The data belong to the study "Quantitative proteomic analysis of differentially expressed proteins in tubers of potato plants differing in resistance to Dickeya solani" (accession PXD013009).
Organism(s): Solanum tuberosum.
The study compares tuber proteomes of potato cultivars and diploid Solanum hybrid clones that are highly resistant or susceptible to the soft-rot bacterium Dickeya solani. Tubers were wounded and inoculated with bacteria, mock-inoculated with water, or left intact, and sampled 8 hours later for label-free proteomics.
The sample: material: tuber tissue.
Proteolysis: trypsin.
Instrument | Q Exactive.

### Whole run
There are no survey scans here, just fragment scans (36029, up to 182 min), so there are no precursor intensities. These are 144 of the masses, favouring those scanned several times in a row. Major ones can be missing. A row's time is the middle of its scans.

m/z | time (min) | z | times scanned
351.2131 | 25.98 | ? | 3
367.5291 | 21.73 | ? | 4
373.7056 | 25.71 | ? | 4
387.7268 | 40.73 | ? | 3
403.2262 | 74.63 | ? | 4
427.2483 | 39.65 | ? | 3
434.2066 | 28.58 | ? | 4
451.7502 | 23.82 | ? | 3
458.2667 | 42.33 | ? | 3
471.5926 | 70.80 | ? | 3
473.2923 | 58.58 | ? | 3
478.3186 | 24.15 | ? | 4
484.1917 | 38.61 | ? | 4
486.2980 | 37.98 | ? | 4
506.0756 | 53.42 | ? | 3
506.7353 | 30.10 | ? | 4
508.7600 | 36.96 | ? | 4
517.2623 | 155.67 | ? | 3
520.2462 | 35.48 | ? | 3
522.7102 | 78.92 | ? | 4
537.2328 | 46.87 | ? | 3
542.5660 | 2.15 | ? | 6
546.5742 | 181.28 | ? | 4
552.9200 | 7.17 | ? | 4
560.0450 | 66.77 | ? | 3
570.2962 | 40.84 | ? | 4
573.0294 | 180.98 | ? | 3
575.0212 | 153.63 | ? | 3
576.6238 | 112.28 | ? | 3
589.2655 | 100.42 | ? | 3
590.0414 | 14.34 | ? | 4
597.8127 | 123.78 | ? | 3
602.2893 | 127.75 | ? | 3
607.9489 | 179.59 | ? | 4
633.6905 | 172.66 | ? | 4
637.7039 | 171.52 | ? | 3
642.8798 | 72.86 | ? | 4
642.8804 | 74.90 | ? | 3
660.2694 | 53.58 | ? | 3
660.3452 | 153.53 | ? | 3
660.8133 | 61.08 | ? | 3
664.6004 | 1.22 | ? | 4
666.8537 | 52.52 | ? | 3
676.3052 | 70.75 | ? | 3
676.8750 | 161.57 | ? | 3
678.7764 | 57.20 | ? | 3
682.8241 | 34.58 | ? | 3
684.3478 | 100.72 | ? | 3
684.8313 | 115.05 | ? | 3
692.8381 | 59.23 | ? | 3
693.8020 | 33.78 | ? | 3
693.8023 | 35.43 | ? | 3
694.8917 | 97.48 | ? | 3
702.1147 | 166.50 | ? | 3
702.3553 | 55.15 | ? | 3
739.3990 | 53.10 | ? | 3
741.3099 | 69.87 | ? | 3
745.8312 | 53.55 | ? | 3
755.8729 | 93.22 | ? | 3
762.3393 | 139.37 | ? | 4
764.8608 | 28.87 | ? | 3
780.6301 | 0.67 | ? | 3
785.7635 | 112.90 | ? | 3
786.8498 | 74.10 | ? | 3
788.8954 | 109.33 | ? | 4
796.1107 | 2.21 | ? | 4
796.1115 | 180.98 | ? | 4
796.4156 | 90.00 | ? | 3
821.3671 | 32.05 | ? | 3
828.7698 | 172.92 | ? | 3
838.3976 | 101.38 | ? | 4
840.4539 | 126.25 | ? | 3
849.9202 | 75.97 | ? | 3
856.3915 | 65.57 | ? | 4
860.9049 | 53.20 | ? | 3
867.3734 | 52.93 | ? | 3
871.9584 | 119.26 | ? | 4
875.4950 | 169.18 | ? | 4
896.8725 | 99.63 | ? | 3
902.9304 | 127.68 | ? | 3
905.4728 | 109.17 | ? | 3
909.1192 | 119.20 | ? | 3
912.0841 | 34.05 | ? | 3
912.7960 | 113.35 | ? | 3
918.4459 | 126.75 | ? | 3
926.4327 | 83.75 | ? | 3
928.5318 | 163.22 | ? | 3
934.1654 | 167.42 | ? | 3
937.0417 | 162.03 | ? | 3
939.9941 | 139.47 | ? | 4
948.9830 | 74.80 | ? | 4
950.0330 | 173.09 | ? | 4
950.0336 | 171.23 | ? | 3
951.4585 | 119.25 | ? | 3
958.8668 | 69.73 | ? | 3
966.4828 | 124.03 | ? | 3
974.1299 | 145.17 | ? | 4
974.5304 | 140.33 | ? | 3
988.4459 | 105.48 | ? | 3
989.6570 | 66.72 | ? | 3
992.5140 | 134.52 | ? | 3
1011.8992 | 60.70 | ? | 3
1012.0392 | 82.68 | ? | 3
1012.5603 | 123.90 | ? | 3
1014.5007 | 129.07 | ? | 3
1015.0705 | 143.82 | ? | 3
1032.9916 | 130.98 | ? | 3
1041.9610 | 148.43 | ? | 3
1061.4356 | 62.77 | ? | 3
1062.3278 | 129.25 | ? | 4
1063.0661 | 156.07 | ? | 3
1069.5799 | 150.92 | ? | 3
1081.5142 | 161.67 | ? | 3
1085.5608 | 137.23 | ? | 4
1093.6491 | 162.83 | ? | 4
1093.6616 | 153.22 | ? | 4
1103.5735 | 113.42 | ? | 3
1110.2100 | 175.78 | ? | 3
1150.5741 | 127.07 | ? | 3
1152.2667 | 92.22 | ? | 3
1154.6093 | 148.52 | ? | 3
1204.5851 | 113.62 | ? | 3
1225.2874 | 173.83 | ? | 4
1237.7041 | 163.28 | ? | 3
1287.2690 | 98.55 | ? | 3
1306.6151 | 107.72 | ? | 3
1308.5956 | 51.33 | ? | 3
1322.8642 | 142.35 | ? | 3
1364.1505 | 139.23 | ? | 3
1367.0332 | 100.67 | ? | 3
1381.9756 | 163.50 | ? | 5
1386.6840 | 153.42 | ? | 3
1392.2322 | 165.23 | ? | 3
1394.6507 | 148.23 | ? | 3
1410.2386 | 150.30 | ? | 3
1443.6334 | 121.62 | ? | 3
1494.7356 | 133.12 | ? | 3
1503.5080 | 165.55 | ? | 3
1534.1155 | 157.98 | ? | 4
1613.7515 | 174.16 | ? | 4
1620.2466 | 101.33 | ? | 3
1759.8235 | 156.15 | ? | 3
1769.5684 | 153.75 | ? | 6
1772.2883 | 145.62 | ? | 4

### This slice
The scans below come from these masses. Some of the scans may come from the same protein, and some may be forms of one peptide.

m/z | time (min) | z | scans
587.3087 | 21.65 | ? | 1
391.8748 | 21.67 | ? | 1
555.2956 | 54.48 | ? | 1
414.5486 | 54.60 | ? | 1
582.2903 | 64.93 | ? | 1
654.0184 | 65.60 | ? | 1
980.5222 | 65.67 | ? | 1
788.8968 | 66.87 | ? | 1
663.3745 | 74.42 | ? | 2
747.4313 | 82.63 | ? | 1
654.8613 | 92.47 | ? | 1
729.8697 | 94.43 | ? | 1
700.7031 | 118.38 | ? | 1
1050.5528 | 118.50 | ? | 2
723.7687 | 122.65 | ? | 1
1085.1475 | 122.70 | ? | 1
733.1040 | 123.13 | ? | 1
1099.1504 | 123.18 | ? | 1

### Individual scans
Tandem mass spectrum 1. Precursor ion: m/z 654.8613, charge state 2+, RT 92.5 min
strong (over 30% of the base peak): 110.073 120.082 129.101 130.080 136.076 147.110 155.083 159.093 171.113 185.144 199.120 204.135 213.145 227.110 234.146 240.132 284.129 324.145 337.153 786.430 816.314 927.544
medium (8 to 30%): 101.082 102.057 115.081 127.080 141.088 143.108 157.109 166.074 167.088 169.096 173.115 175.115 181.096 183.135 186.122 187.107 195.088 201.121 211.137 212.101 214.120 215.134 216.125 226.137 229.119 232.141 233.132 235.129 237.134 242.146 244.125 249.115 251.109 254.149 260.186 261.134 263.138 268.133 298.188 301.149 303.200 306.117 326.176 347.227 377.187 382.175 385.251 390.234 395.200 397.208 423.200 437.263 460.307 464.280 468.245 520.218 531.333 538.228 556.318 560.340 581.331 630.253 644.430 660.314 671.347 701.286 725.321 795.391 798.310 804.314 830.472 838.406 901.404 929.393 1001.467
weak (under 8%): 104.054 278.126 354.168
What each peak is: 234.146 y2 | 347.227 y3 | 460.307 y4 | 644.430 y6 | 927.544 y9 | 464.280 y9 2+ | 268.133 b3 | 382.175 b4 | 129.101 y1-H2O | 240.132 a3
Matches: {"[Gln->pyro-Glu]-QGVNPGELAIISK": "90%"}
From: monodehydroascorbate reductase (NADH) (LOC102586212, M0ZSA3)

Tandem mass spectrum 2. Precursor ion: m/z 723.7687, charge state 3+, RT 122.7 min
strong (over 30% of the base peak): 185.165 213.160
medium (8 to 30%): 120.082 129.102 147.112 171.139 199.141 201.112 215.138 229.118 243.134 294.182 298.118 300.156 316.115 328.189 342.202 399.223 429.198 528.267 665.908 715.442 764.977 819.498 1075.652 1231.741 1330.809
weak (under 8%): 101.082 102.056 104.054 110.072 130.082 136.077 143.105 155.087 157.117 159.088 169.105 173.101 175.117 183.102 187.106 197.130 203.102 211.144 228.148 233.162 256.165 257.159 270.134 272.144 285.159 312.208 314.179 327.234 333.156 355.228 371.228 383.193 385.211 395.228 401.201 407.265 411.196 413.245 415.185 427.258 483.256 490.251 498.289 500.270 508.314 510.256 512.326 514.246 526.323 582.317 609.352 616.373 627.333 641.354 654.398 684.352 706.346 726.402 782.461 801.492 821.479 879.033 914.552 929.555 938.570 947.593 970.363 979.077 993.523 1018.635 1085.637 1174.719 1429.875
What each peak is: 147.112 y1 | 294.182 y2 | 407.265 y3 | 508.314 y4 | 819.498 y7 | 947.593 y8 | 1018.635 y9 | 1075.652 y10 | 1174.719 y11 | 1231.741 y12 | 616.373 y12 2+ | 1330.809 y13 | 665.908 y13 2+ | 1429.875 y14 | 715.442 y14 2+ | 764.977 y15 2+ | 879.033 y17 2+ | 914.552 y18 2+ | 979.077 y19 2+ | 213.160 b2 | 342.202 b3 | 528.267 b5 | 641.354 b6 | 129.102 y1-H2O | 801.492 y7-H2O | 395.228 b4-H2O | 510.256 b5-H2O | 821.479 b8-H2O | 929.555 b19-H2O 2+ | 185.165 a2 | 500.270 a5 | 197.130 int LT-H2O | 203.102 int TT | 211.144 int PL | 215.138 int LT | 229.118 int DI | 243.134 int LE | 256.165 int VVG | 257.159 int GAK | 300.156 int ADI | 316.115 int EAD | 328.189 int DIV | 399.223 int ADIV | 427.258 int DIVV | 429.198 int LEAD | 526.323 int PLTTL | 102.056 imm. E | 120.082 imm. F
Matches: {"VLEADIVVVGVGAKPLTTLFK": "99%"}
From: monodehydroascorbate reductase (NADH) (LOC102586212, M0ZSA3)

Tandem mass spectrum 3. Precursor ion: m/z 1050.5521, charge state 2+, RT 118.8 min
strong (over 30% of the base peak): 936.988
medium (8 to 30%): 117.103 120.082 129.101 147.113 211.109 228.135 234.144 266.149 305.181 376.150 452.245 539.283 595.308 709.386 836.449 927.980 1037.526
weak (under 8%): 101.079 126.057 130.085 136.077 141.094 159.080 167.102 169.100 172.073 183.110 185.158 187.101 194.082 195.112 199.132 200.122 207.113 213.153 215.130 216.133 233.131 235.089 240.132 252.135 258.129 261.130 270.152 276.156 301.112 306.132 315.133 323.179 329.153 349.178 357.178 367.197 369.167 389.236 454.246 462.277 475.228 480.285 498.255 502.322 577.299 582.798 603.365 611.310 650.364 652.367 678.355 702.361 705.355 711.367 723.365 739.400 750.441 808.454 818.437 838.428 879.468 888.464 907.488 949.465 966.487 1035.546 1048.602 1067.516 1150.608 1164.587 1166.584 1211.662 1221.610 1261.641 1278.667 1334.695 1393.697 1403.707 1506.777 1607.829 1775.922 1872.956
What each peak is: 147.113 y1 | 234.144 y2 | 305.181 y3 | 452.245 y4 | 539.283 y5 | 652.367 y6 | 709.386 y7 | 838.428 y8 | 966.487 y9 | 1037.526 y10 | 1150.608 y11 | 1278.667 y12 | 1393.697 y13 | 1506.777 y14 | 1607.829 y15 | 1775.922 y17 | 888.464 y17 2+ | 1872.956 y18 | 936.988 y18 2+ | 228.135 b2 | 129.101 y1-H2O | 130.085 y1-NH3 | 216.133 y2-H2O | 949.465 y9-NH3 | 1261.641 y12-NH3 | 927.980 y18-H2O 2+ | 211.109 b2-NH3 | 577.299 b6-NH3 | 195.112 int PP | 266.149 int PPA | 357.178 int LDQ | 367.197 int PPAT | 498.255 int PATLD | 595.308 int PPATLD | 120.082 imm. F
Matches: {"VQPPATLDQLAQEGISFASK": "99%"}
From: monodehydroascorbate reductase (NADH) (LOC102586212, M0ZSA3)

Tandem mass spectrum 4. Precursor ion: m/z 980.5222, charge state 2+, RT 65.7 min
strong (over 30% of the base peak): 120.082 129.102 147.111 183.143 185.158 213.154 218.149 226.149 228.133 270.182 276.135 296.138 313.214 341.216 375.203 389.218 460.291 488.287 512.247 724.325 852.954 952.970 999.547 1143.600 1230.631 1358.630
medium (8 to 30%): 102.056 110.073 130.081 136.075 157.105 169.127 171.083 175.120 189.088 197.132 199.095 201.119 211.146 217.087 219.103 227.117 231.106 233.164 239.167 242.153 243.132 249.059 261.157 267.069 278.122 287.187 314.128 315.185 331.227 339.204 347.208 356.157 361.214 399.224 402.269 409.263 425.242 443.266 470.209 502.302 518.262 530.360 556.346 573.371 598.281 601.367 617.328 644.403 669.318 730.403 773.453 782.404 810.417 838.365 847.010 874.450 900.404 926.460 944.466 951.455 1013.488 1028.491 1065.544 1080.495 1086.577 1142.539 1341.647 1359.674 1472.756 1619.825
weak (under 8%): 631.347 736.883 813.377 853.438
What each peak is: 147.111 y1 | 218.149 y2 | 402.269 y4 | 530.360 y5 | 644.403 y6 | 773.453 y7 | 999.547 y9 | 1086.577 y10 | 1143.600 y11 | 1230.631 y12 | 1359.674 y13 | 1472.756 y14 | 736.883 y14 2+ | 1619.825 y15 | 810.417 y15 2+ | 270.182 b3 | 341.216 b4 | 488.287 b5 | 601.367 b6 | 730.403 b7 | 129.102 y1-H2O | 1341.647 y13-H2O | 460.291 a5 | 573.371 a6 | 228.133 int VGA | 276.135 int GAF | 375.203 int VGAF | 389.218 int GAFL | 598.281 int PEENK | 669.318 int PEENKA | 102.056 imm. E | 120.082 imm. F
Matches: {"IVGAFLESGSPEENKAIAK": "99%"}
From: monodehydroascorbate reductase (NADH) (LOC102586212, M0ZSA3)

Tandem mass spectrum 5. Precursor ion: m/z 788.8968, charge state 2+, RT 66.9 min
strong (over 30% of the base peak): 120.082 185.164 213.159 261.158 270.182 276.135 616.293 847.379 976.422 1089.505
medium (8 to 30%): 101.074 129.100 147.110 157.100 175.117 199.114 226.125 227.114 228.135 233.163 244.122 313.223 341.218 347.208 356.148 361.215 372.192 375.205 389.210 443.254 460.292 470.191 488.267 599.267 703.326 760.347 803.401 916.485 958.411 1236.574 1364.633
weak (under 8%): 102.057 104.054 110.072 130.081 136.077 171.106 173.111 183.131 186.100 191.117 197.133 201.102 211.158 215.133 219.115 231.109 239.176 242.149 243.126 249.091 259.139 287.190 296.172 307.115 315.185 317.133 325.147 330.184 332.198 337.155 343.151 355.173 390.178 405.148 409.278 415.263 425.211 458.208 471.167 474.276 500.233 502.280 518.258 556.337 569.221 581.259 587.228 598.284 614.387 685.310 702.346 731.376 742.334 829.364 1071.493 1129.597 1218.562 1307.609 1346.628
Against scan 4, this peptide measures about 383.25 Da lighter. The peaks in common include scan 4's b3 and b4. Moved by the same mass: that scan's y6 to 261.158 (y2 here), y9 to 616.293 (y5 here), y10 to 703.326 (y6 here), y11 to 760.347 (y7 here), y12 to 847.379 (y8 here).
What each peak is: 261.158 y2 | 616.293 y5 | 703.326 y6 | 760.347 y7 | 847.379 y8 | 976.422 y9 | 1089.505 y10 | 1236.574 y11 | 1307.609 y12 | 1364.633 y13 | 213.159 b2 | 270.182 b3 | 341.218 b4 | 598.284 y5-H2O | 599.267 y5-NH3 | 685.310 y6-H2O | 742.334 y7-H2O | 829.364 y8-H2O | 958.411 y9-H2O | 1071.493 y10-H2O | 1218.562 y11-H2O | 1346.628 y13-H2O | 185.164 a2 | 313.223 a4 | 228.135 int VGA | 276.135 int GAF | 332.198 int AFL | 375.205 int VGAF | 470.191 int PEEN | 120.082 imm. F
Matches: {"IVGAFLESGSPEENK": "99%"}
From: monodehydroascorbate reductase (NADH) (LOC102586212, M0ZSA3)

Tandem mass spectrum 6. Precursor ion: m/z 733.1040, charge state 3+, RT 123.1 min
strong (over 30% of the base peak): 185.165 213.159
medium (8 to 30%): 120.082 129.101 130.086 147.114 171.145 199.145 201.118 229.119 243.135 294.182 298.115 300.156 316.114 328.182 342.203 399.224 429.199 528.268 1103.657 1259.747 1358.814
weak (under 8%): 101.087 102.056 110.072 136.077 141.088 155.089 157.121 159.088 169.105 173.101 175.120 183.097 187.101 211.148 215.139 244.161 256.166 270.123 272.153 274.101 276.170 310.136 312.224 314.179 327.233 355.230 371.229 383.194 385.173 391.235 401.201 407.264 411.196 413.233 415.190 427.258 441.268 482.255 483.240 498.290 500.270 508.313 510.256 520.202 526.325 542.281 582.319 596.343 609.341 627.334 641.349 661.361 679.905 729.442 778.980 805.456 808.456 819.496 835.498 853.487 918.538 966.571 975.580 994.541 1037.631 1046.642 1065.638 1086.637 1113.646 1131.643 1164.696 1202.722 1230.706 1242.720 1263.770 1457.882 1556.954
What each peak is: 147.114 y1 | 294.182 y2 | 407.264 y3 | 508.313 y4 | 819.496 y7 | 1046.642 y9 | 1103.657 y10 | 1202.722 y11 | 1259.747 y12 | 1358.814 y13 | 679.905 y13 2+ | 1457.882 y14 | 729.442 y14 2+ | 1556.954 y15 | 778.980 y15 2+ | 213.159 b2 | 342.203 b3 | 413.233 b4 | 528.268 b5 | 641.349 b6 | 129.101 y1-H2O | 130.086 y1-NH3 | 276.170 y2-H2O | 1086.637 y10-NH3 | 1242.720 y12-NH3 | 510.256 b5-H2O | 185.165 a2 | 500.270 a5 | 199.145 int VV | 215.139 int LT | 229.119 int DI | 243.135 int LE | 256.166 int VVG | 300.156 int ADI | 316.114 int EAD | 399.224 int ADIV | 427.258 int DIVV | 429.199 int LEAD | 526.325 int PLTTL | 102.056 imm. E | 120.082 imm. F
Matches: {"VLEADIVVVGVGARPLTTLFK": "99%"}
From: a variant or close relative of monodehydroascorbate reductase (NADH) (LOC102586212, M0ZSA3)

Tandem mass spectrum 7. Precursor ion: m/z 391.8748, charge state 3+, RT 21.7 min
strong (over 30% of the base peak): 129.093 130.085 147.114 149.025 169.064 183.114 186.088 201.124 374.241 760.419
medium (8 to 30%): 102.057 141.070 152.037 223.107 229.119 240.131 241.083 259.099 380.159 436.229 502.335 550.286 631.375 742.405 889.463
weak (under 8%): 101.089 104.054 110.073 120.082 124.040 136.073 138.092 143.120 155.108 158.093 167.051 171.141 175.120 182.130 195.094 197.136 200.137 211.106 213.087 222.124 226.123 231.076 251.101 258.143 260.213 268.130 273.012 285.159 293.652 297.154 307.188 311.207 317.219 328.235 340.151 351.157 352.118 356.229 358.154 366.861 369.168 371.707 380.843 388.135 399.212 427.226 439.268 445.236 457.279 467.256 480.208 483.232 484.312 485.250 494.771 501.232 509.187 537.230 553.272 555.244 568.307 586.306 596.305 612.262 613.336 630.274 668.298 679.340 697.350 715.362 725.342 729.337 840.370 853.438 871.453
What each peak is: 147.114 y1 | 317.219 y3 | 374.241 y4 | 502.335 y5 | 631.375 y6 | 760.419 y7 | 889.463 y8 | 445.236 y8 2+ | 494.771 y9 2+ | 186.088 b2 | 285.159 b3 | 130.085 y1-NH3 | 356.229 y4-H2O | 307.188 y6-H2O 2+ | 742.405 y7-H2O | 371.707 y7-H2O 2+ | 871.453 y8-H2O | 436.229 y8-H2O 2+ | 550.286 y10-NH3 2+ | 268.130 b3-NH3 | 840.370 b8-NH3 | 158.093 a2 | 388.135 int EEE | 102.057 imm. E
Matches: {"GQVEEEKGGIK": "99%"}
From: monodehydroascorbate reductase (NADH) (LOC102586212, M0ZSA3)

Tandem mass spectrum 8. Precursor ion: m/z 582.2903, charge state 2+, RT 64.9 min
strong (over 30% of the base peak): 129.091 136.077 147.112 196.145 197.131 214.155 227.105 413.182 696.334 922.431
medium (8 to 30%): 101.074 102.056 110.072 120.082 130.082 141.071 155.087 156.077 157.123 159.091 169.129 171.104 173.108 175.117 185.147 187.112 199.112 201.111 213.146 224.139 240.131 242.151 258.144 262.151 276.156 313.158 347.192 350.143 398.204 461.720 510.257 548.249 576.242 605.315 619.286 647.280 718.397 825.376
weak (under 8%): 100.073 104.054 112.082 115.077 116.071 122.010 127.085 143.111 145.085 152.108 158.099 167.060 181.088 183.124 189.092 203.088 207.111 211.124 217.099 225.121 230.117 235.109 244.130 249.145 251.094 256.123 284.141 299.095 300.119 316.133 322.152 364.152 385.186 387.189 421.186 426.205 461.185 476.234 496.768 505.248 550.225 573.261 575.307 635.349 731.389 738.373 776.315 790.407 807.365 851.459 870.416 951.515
What each peak is: 147.112 y1 | 276.156 y2 | 347.192 y3 | 510.257 y4 | 696.334 y5 | 825.376 y6 | 922.431 y7 | 461.720 y7 2+ | 242.151 b2 | 258.144 y2-H2O | 807.365 y6-H2O | 224.139 b2-H2O | 225.121 b2-NH3 | 870.416 b7-H2O | 214.155 a2 | 364.152 int YAE | 413.182 int PEW | 421.186 int WYA | 576.242 int PEWY | 647.280 int PEWYA | 102.056 imm. E | 136.077 imm. Y | 159.091 imm. W
Matches: {"QLPEWYAEK": "99%"}
From: monodehydroascorbate reductase (NADH) (LOC102586212, M0ZSA3)

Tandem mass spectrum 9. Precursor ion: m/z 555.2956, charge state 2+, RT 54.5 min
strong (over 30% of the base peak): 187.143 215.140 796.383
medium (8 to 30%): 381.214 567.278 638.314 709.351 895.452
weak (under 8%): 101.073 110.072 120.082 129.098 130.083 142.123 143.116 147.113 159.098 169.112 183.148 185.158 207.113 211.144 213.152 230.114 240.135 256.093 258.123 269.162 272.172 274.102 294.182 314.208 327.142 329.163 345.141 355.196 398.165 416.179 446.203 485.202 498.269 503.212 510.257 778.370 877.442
What each peak is: 147.113 y1 | 294.182 y2 | 381.214 y3 | 510.257 y4 | 567.278 y5 | 638.314 y6 | 709.351 y7 | 796.383 y8 | 895.452 y9 | 215.140 b2 | 314.208 b3 | 778.370 y8-H2O | 877.442 y9-H2O | 187.143 a2 | 230.114 int SAA | 256.093 int GES-H2O | 274.102 int GES | 345.141 int AGES | 120.082 imm. F
Matches: {"TLVSAAGESFK": "99%"}
From: monodehydroascorbate reductase (NADH) (LOC102586212, M0ZSA3)

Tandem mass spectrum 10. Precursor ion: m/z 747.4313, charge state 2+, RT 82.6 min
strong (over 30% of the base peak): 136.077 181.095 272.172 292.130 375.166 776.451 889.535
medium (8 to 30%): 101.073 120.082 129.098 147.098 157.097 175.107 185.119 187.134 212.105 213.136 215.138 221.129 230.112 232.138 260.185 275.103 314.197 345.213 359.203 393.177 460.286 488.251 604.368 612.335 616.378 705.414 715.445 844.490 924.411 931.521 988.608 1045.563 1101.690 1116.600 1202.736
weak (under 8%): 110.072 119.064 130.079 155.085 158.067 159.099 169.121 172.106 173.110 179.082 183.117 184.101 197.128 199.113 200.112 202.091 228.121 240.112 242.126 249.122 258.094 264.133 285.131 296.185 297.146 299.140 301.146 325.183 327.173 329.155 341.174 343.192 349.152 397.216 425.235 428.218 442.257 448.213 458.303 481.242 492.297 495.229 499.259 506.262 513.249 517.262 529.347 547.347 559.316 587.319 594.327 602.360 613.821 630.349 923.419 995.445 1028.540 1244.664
What each peak is: 547.347 y5 | 604.368 y6 | 705.414 y7 | 776.451 y8 | 889.535 y9 | 988.608 y10 | 1101.690 y11 | 1202.736 y12 | 292.130 b2 | 393.177 b3 | 506.262 b4 | 275.103 b2-NH3 | 375.166 b3-H2O | 488.251 b4-H2O | 587.319 b5-H2O | 264.133 a2 | 212.105 int ATG-H2O | 230.112 int ATG | 136.077 imm. Y
Matches: {"YQTLVIATGSTVLK": "99%"}
From: monodehydroascorbate reductase (NADH) (LOC102586212, M0ZSA3)
Likely co-fragmented peptide: FTQANSEVSALLGR (2+, m/z 746.89): 249.122 b2 | 529.347 y5 | 616.378 y6 | 715.445 y7 | 844.490 y8 | 931.521 y9 | 1045.563 y10 | 1116.600 y11 | 1244.664 y12

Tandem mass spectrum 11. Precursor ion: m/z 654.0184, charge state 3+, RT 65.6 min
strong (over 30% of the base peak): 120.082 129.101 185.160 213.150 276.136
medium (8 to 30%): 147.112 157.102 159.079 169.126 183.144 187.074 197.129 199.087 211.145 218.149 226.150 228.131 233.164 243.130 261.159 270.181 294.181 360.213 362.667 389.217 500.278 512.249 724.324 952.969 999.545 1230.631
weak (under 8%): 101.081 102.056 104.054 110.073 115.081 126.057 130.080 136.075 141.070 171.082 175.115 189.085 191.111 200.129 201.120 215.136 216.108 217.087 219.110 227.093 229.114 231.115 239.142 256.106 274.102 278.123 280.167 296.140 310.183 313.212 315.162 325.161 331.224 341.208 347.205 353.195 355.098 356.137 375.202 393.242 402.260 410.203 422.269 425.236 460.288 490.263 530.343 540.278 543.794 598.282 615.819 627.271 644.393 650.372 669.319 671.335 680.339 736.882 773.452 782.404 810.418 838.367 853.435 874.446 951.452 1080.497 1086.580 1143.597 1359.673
The same neutral mass as scan 4, in a different charge state and at about the same time. Recurring here: scan 4's y7, y9, y10, y11, y12, y13, y14 2+ and y15 2+.
What each peak is: 147.112 y1 | 218.149 y2 | 773.452 y7 | 999.545 y9 | 500.278 y9 2+ | 1086.580 y10 | 543.794 y10 2+ | 1143.597 y11 | 1230.631 y12 | 615.819 y12 2+ | 1359.673 y13 | 680.339 y13 2+ | 736.882 y14 2+ | 810.418 y15 2+ | 874.446 y17 2+ | 270.181 b3 | 129.101 y1-H2O | 201.120 y2-NH3 | 671.335 y13-H2O 2+ | 274.102 int ESG | 276.136 int GAF | 375.202 int VGAF | 389.217 int GAFL | 598.282 int PEENK | 669.319 int PEENKA | 102.056 imm. E | 120.082 imm. F
Matches: {"IVGAFLESGSPEENKAIAK": "99%"}
From: monodehydroascorbate reductase (NADH) (LOC102586212, M0ZSA3)

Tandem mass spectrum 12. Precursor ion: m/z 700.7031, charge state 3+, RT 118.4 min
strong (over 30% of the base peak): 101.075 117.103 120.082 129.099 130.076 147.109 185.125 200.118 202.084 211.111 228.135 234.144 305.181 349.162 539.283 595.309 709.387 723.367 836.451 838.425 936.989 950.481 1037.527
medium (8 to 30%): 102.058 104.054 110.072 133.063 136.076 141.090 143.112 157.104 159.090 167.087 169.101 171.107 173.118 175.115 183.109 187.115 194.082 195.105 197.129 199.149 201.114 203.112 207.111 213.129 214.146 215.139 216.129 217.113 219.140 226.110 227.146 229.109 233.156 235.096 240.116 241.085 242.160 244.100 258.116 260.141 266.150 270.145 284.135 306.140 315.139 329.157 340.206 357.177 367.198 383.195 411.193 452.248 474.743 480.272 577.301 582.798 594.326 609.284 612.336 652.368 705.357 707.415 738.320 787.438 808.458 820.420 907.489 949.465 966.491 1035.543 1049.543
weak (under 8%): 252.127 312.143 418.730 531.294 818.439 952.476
Same neutral mass as scan 3, at another charge and at about the same time. Recurring here: scan 3's y4, y5, y6, y7, y8, y9, y10 and y18 2+.
What each peak is: 234.144 y2 | 305.181 y3 | 452.248 y4 | 539.283 y5 | 270.145 y5 2+ | 652.368 y6 | 709.387 y7 | 838.425 y8 | 966.491 y9 | 1037.527 y10 | 936.989 y18 2+ | 228.135 b2 | 594.326 b6 | 707.415 b7 | 820.420 y8-H2O | 949.465 y9-NH3 | 474.743 y9-H2O 2+ | 577.301 b6-NH3 | 266.150 int PPA | 357.177 int LDQ | 367.198 int PPAT | 595.309 int PPATLD | 120.082 imm. F
Matches: {"VQPPATLDQLAQEGISFASK": "99%"}
From: monodehydroascorbate reductase (NADH) (LOC102586212, M0ZSA3)

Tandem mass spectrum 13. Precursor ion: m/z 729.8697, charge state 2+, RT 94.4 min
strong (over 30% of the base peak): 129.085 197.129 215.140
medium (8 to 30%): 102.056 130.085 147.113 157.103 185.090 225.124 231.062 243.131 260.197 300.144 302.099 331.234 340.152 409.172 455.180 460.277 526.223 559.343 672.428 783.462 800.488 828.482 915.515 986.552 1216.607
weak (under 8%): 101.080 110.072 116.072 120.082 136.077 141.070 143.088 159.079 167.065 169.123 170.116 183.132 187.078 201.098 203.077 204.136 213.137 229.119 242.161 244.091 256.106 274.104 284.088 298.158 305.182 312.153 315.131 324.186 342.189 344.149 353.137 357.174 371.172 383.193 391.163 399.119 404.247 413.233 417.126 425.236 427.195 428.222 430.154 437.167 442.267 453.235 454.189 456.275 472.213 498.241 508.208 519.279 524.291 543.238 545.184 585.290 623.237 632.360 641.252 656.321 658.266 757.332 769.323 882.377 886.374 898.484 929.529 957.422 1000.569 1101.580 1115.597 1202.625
What each peak is: 147.113 y1 | 260.197 y2 | 331.234 y3 | 460.277 y4 | 559.343 y5 | 672.428 y6 | 800.488 y7 | 915.515 y8 | 986.552 y9 | 1101.580 y10 | 1216.607 y11 | 130.085 y1-NH3 | 442.267 y4-H2O | 783.462 y7-NH3 | 898.484 y8-NH3 | 225.124 b2-H2O | 340.152 b3-H2O | 455.180 b4-H2O | 882.377 b8-H2O | 102.056 a1 | 215.140 a2 | 229.119 int ID | 231.062 int DD | 244.091 int DQ | 302.099 int DDA | 315.131 int ADQ | 417.126 int DDAD
Matches: {"EIDDADQLVEALK": "99%"}
From: monodehydroascorbate reductase (NADH) (LOC102586212, M0ZSA3)

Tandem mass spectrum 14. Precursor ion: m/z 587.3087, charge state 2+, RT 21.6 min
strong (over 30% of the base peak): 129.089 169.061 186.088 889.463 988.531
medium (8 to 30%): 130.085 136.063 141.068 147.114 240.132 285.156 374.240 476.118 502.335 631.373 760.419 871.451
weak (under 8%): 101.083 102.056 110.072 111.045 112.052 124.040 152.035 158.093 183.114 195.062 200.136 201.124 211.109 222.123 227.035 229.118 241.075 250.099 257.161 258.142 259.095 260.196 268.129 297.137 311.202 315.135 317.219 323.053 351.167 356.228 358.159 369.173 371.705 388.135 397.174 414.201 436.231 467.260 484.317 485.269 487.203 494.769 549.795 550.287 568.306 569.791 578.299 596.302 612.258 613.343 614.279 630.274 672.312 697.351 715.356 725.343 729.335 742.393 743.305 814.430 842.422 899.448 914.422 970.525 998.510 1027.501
Same neutral mass as scan 7, at another charge and at about the same time. The peaks in common include that scan's y1, y3, y4, y5, y6, y7, y8 and y9 2+.
What each peak is: 147.114 y1 | 260.196 y2 | 317.219 y3 | 374.240 y4 | 502.335 y5 | 631.373 y6 | 760.419 y7 | 889.463 y8 | 988.531 y9 | 494.769 y9 2+ | 186.088 b2 | 285.156 b3 | 414.201 b4 | 914.422 b9 | 1027.501 b10 | 130.085 y1-NH3 | 356.228 y4-H2O | 371.705 y7-H2O 2+ | 871.451 y8-H2O | 436.231 y8-H2O 2+ | 970.525 y9-H2O | 549.795 y10-H2O 2+ | 550.287 y10-NH3 2+ | 169.061 b2-NH3 | 268.129 b3-NH3 | 397.174 b4-NH3 | 158.093 a2 | 257.161 a3 | 578.299 p-H2O 2+ | 201.124 int VE-CO | 211.109 int VE-H2O | 229.118 int VE | 259.095 int EE | 358.159 int VEE | 388.135 int EEE | 487.203 int VEEE | 102.056 imm. E
Matches: {"GQVEEEKGGIK": "99%"}
From: monodehydroascorbate reductase (NADH) (LOC102586212, M0ZSA3)

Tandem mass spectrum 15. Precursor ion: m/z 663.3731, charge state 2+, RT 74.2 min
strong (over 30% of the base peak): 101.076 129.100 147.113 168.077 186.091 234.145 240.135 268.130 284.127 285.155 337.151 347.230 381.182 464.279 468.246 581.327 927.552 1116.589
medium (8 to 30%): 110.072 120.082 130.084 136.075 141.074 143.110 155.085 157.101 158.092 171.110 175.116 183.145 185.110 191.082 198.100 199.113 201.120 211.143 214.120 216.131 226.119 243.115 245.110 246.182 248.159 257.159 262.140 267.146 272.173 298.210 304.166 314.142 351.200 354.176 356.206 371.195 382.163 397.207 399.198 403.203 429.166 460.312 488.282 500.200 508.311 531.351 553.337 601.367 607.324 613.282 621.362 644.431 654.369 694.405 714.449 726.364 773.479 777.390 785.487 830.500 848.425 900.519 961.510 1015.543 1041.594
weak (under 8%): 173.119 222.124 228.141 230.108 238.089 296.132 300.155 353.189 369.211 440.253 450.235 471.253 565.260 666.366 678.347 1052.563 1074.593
Compared with scan 1, the neutral mass is about 17.02 Da heavier. Shared peaks include scan 1's y2, y3, y4, y6, y9 and y9 2+. Moved by the same mass: that scan's b3 to 285.155, b4 to 399.198.
What each peak is: 147.113 y1 | 234.145 y2 | 347.230 y3 | 460.312 y4 | 531.351 y5 | 644.431 y6 | 773.479 y7 | 830.500 y8 | 927.552 y9 | 464.279 y9 2+ | 1041.594 y10 | 285.155 b3 | 399.198 b4 | 216.131 y2-H2O | 168.077 b2-H2O | 267.146 b3-H2O | 268.130 b3-NH3 | 381.182 b4-H2O | 777.390 b8-H2O | 848.425 b9-H2O | 961.510 b10-H2O | 1074.593 b11-H2O | 158.092 a2 | 257.159 a3 | 654.369 p-H2O 2+ | 298.210 int LAI | 300.155 int GEL | 371.195 int GELA | 397.207 int PGEL | 468.246 int PGELA | 581.327 int PGELAI
Matches: {"QGVNPGELAIISK": "99%"}
From: monodehydroascorbate reductase (NADH) (LOC102586212, M0ZSA3)
Likely co-fragmented peptide: LPTDDALLNQVK (2+, m/z 663.87): 211.143 b2 | 246.182 y2 | 488.282 y4 | 601.367 y5 | 613.282 b6 | 714.449 y6 | 726.364 b7 | 785.487 y7 | 900.519 y8 | 1015.543 y9 | 1116.589 y10

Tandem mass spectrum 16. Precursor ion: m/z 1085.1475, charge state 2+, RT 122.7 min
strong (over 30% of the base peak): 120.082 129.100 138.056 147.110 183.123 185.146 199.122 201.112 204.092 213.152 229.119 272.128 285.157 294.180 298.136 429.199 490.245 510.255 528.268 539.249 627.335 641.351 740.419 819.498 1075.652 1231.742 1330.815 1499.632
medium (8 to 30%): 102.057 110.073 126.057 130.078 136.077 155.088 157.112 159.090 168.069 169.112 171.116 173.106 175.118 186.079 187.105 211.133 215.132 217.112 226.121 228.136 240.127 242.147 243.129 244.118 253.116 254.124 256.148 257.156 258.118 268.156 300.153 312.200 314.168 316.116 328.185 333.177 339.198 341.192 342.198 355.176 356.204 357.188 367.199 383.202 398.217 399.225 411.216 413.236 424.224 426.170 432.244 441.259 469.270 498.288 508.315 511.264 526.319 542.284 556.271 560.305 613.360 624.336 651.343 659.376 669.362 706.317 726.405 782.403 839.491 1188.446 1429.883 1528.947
The same neutral mass as scan 2, at another charge and at about the same time. Recurring here: that scan's y1, y2, y4, y7, y10, y12, y13 and y14.
What each peak is: 147.110 y1 | 294.180 y2 | 508.315 y4 | 819.498 y7 | 1075.652 y10 | 1231.742 y12 | 1330.815 y13 | 1429.883 y14 | 1528.947 y15 | 342.198 b3 | 413.236 b4 | 528.268 b5 | 641.351 b6 | 740.419 b7 | 839.491 b8 | 510.255 b5-H2O | 613.360 a6 | 228.136 int VGA | 285.157 int GVGA | 300.153 int ADI | 316.116 int EAD | 328.185 int DIV | 399.225 int ADIV | 429.199 int LEAD | 120.082 imm. F
Matches: {"VLEADIVVVGVGAKPLTTLFK": "98%"}
From: monodehydroascorbate reductase (NADH) (LOC102586212, M0ZSA3)

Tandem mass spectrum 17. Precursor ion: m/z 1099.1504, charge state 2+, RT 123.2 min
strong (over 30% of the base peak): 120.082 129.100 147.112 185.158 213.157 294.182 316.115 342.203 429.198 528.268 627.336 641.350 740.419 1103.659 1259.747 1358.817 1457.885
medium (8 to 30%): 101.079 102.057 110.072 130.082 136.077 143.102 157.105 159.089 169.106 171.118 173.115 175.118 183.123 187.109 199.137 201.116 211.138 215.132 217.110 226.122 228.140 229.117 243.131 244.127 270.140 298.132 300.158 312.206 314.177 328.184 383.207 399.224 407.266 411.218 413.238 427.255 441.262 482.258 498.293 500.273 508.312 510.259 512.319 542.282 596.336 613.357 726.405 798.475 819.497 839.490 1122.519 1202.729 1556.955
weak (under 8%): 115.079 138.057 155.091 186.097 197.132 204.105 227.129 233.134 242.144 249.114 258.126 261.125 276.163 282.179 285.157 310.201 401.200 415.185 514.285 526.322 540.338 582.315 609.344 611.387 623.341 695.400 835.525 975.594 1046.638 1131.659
Same neutral mass as scan 6, in a different charge state and at about the same time. Shared peaks include scan 6's y7, y9, y10, y11, y12, y13, y14 and y15.
What each peak is: 147.112 y1 | 294.182 y2 | 407.266 y3 | 508.312 y4 | 819.497 y7 | 975.594 y8 | 1046.638 y9 | 1103.659 y10 | 1202.729 y11 | 1259.747 y12 | 1358.817 y13 | 1457.885 y14 | 1556.955 y15 | 835.525 y16 2+ | 213.157 b2 | 342.203 b3 | 413.238 b4 | 528.268 b5 | 641.350 b6 | 740.419 b7 | 839.490 b8 | 510.259 b5-H2O | 623.341 b6-H2O | 500.273 a5 | 613.357 a6 | 229.117 int DI | 285.157 int GVGA | 300.158 int ADI | 316.115 int EAD | 399.224 int ADIV | 427.255 int DIVV | 429.198 int LEAD | 526.322 int PLTTL | 102.057 imm. E | 120.082 imm. F
Matches: {"VLEADIVVVGVGARPLTTLFK": "99%"}
From: a variant or close relative of monodehydroascorbate reductase (NADH) (LOC102586212, M0ZSA3)

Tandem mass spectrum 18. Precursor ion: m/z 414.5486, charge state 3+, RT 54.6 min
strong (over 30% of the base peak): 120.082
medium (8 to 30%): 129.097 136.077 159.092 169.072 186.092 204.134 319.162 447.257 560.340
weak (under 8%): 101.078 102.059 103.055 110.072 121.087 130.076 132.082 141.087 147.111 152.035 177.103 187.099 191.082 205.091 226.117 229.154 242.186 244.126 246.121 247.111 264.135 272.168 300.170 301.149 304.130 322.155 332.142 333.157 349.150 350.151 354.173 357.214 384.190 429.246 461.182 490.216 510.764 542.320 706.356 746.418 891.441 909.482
What each peak is: 147.111 y1 | 204.134 y2 | 319.162 y3 | 447.257 y4 | 560.340 y5 | 746.418 y6 | 909.482 y7 | 333.157 b3 | 301.149 y3-H2O | 429.246 y4-H2O | 510.764 y8-NH3 2+ | 177.103 a2 | 242.186 int IK | 300.170 int WI | 322.155 int YW-CO | 349.150 int GQY | 350.151 int YW | 357.214 int IKD | 120.082 imm. F | 136.077 imm. Y | 159.092 imm. W | 121.087 imm. F 13C
Matches: {"FGQYWIKDGK": "99%"}
From: monodehydroascorbate reductase (NADH) (LOC102586212, M0ZSA3)

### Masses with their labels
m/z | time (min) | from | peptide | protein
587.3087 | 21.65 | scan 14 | GQVEEEKGGIK | monodehydroascorbate reductase (NADH) (M0ZSA3)
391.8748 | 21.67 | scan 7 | GQVEEEKGGIK | monodehydroascorbate reductase (NADH) (M0ZSA3)
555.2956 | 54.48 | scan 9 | TLVSAAGESFK | monodehydroascorbate reductase (NADH) (M0ZSA3)
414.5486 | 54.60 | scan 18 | FGQYWIKDGK | monodehydroascorbate reductase (NADH) (M0ZSA3)
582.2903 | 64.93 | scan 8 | QLPEWYAEK | monodehydroascorbate reductase (NADH) (M0ZSA3)
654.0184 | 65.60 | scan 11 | IVGAFLESGSPEENKAIAK | monodehydroascorbate reductase (NADH) (M0ZSA3)
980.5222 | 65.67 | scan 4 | IVGAFLESGSPEENKAIAK | monodehydroascorbate reductase (NADH) (M0ZSA3)
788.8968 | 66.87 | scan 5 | IVGAFLESGSPEENK | monodehydroascorbate reductase (NADH) (M0ZSA3)
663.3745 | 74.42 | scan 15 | QGVNPGELAIISK | monodehydroascorbate reductase (NADH) (M0ZSA3)
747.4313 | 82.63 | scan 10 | YQTLVIATGSTVLK | monodehydroascorbate reductase (NADH) (M0ZSA3)
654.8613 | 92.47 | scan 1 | [Gln->pyro-Glu]-QGVNPGELAIISK | monodehydroascorbate reductase (NADH) (M0ZSA3)
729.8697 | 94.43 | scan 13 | EIDDADQLVEALK | monodehydroascorbate reductase (NADH) (M0ZSA3)
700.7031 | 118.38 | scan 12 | VQPPATLDQLAQEGISFASK | monodehydroascorbate reductase (NADH) (M0ZSA3)
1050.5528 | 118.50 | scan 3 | VQPPATLDQLAQEGISFASK | monodehydroascorbate reductase (NADH) (M0ZSA3)
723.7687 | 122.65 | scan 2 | VLEADIVVVGVGAKPLTTLFK | monodehydroascorbate reductase (NADH) (M0ZSA3)
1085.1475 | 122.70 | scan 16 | VLEADIVVVGVGAKPLTTLFK | monodehydroascorbate reductase (NADH) (M0ZSA3)
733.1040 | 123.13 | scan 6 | VLEADIVVVGVGARPLTTLFK | a variant or close relative of monodehydroascorbate reductase (NADH) (M0ZSA3)
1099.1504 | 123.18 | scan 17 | VLEADIVVVGVGARPLTTLFK | a variant or close relative of monodehydroascorbate reductase (NADH) (M0ZSA3)

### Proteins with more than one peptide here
- Scans 1, 2, 3, 4, 5, 6, 7, 8, 9, 10, 11, 12, 13, 14, 15, 16, 17 and 18: 12 peptides of monodehydroascorbate reductase (NADH) (LOC102586212, M0ZSA3) or of its close relatives.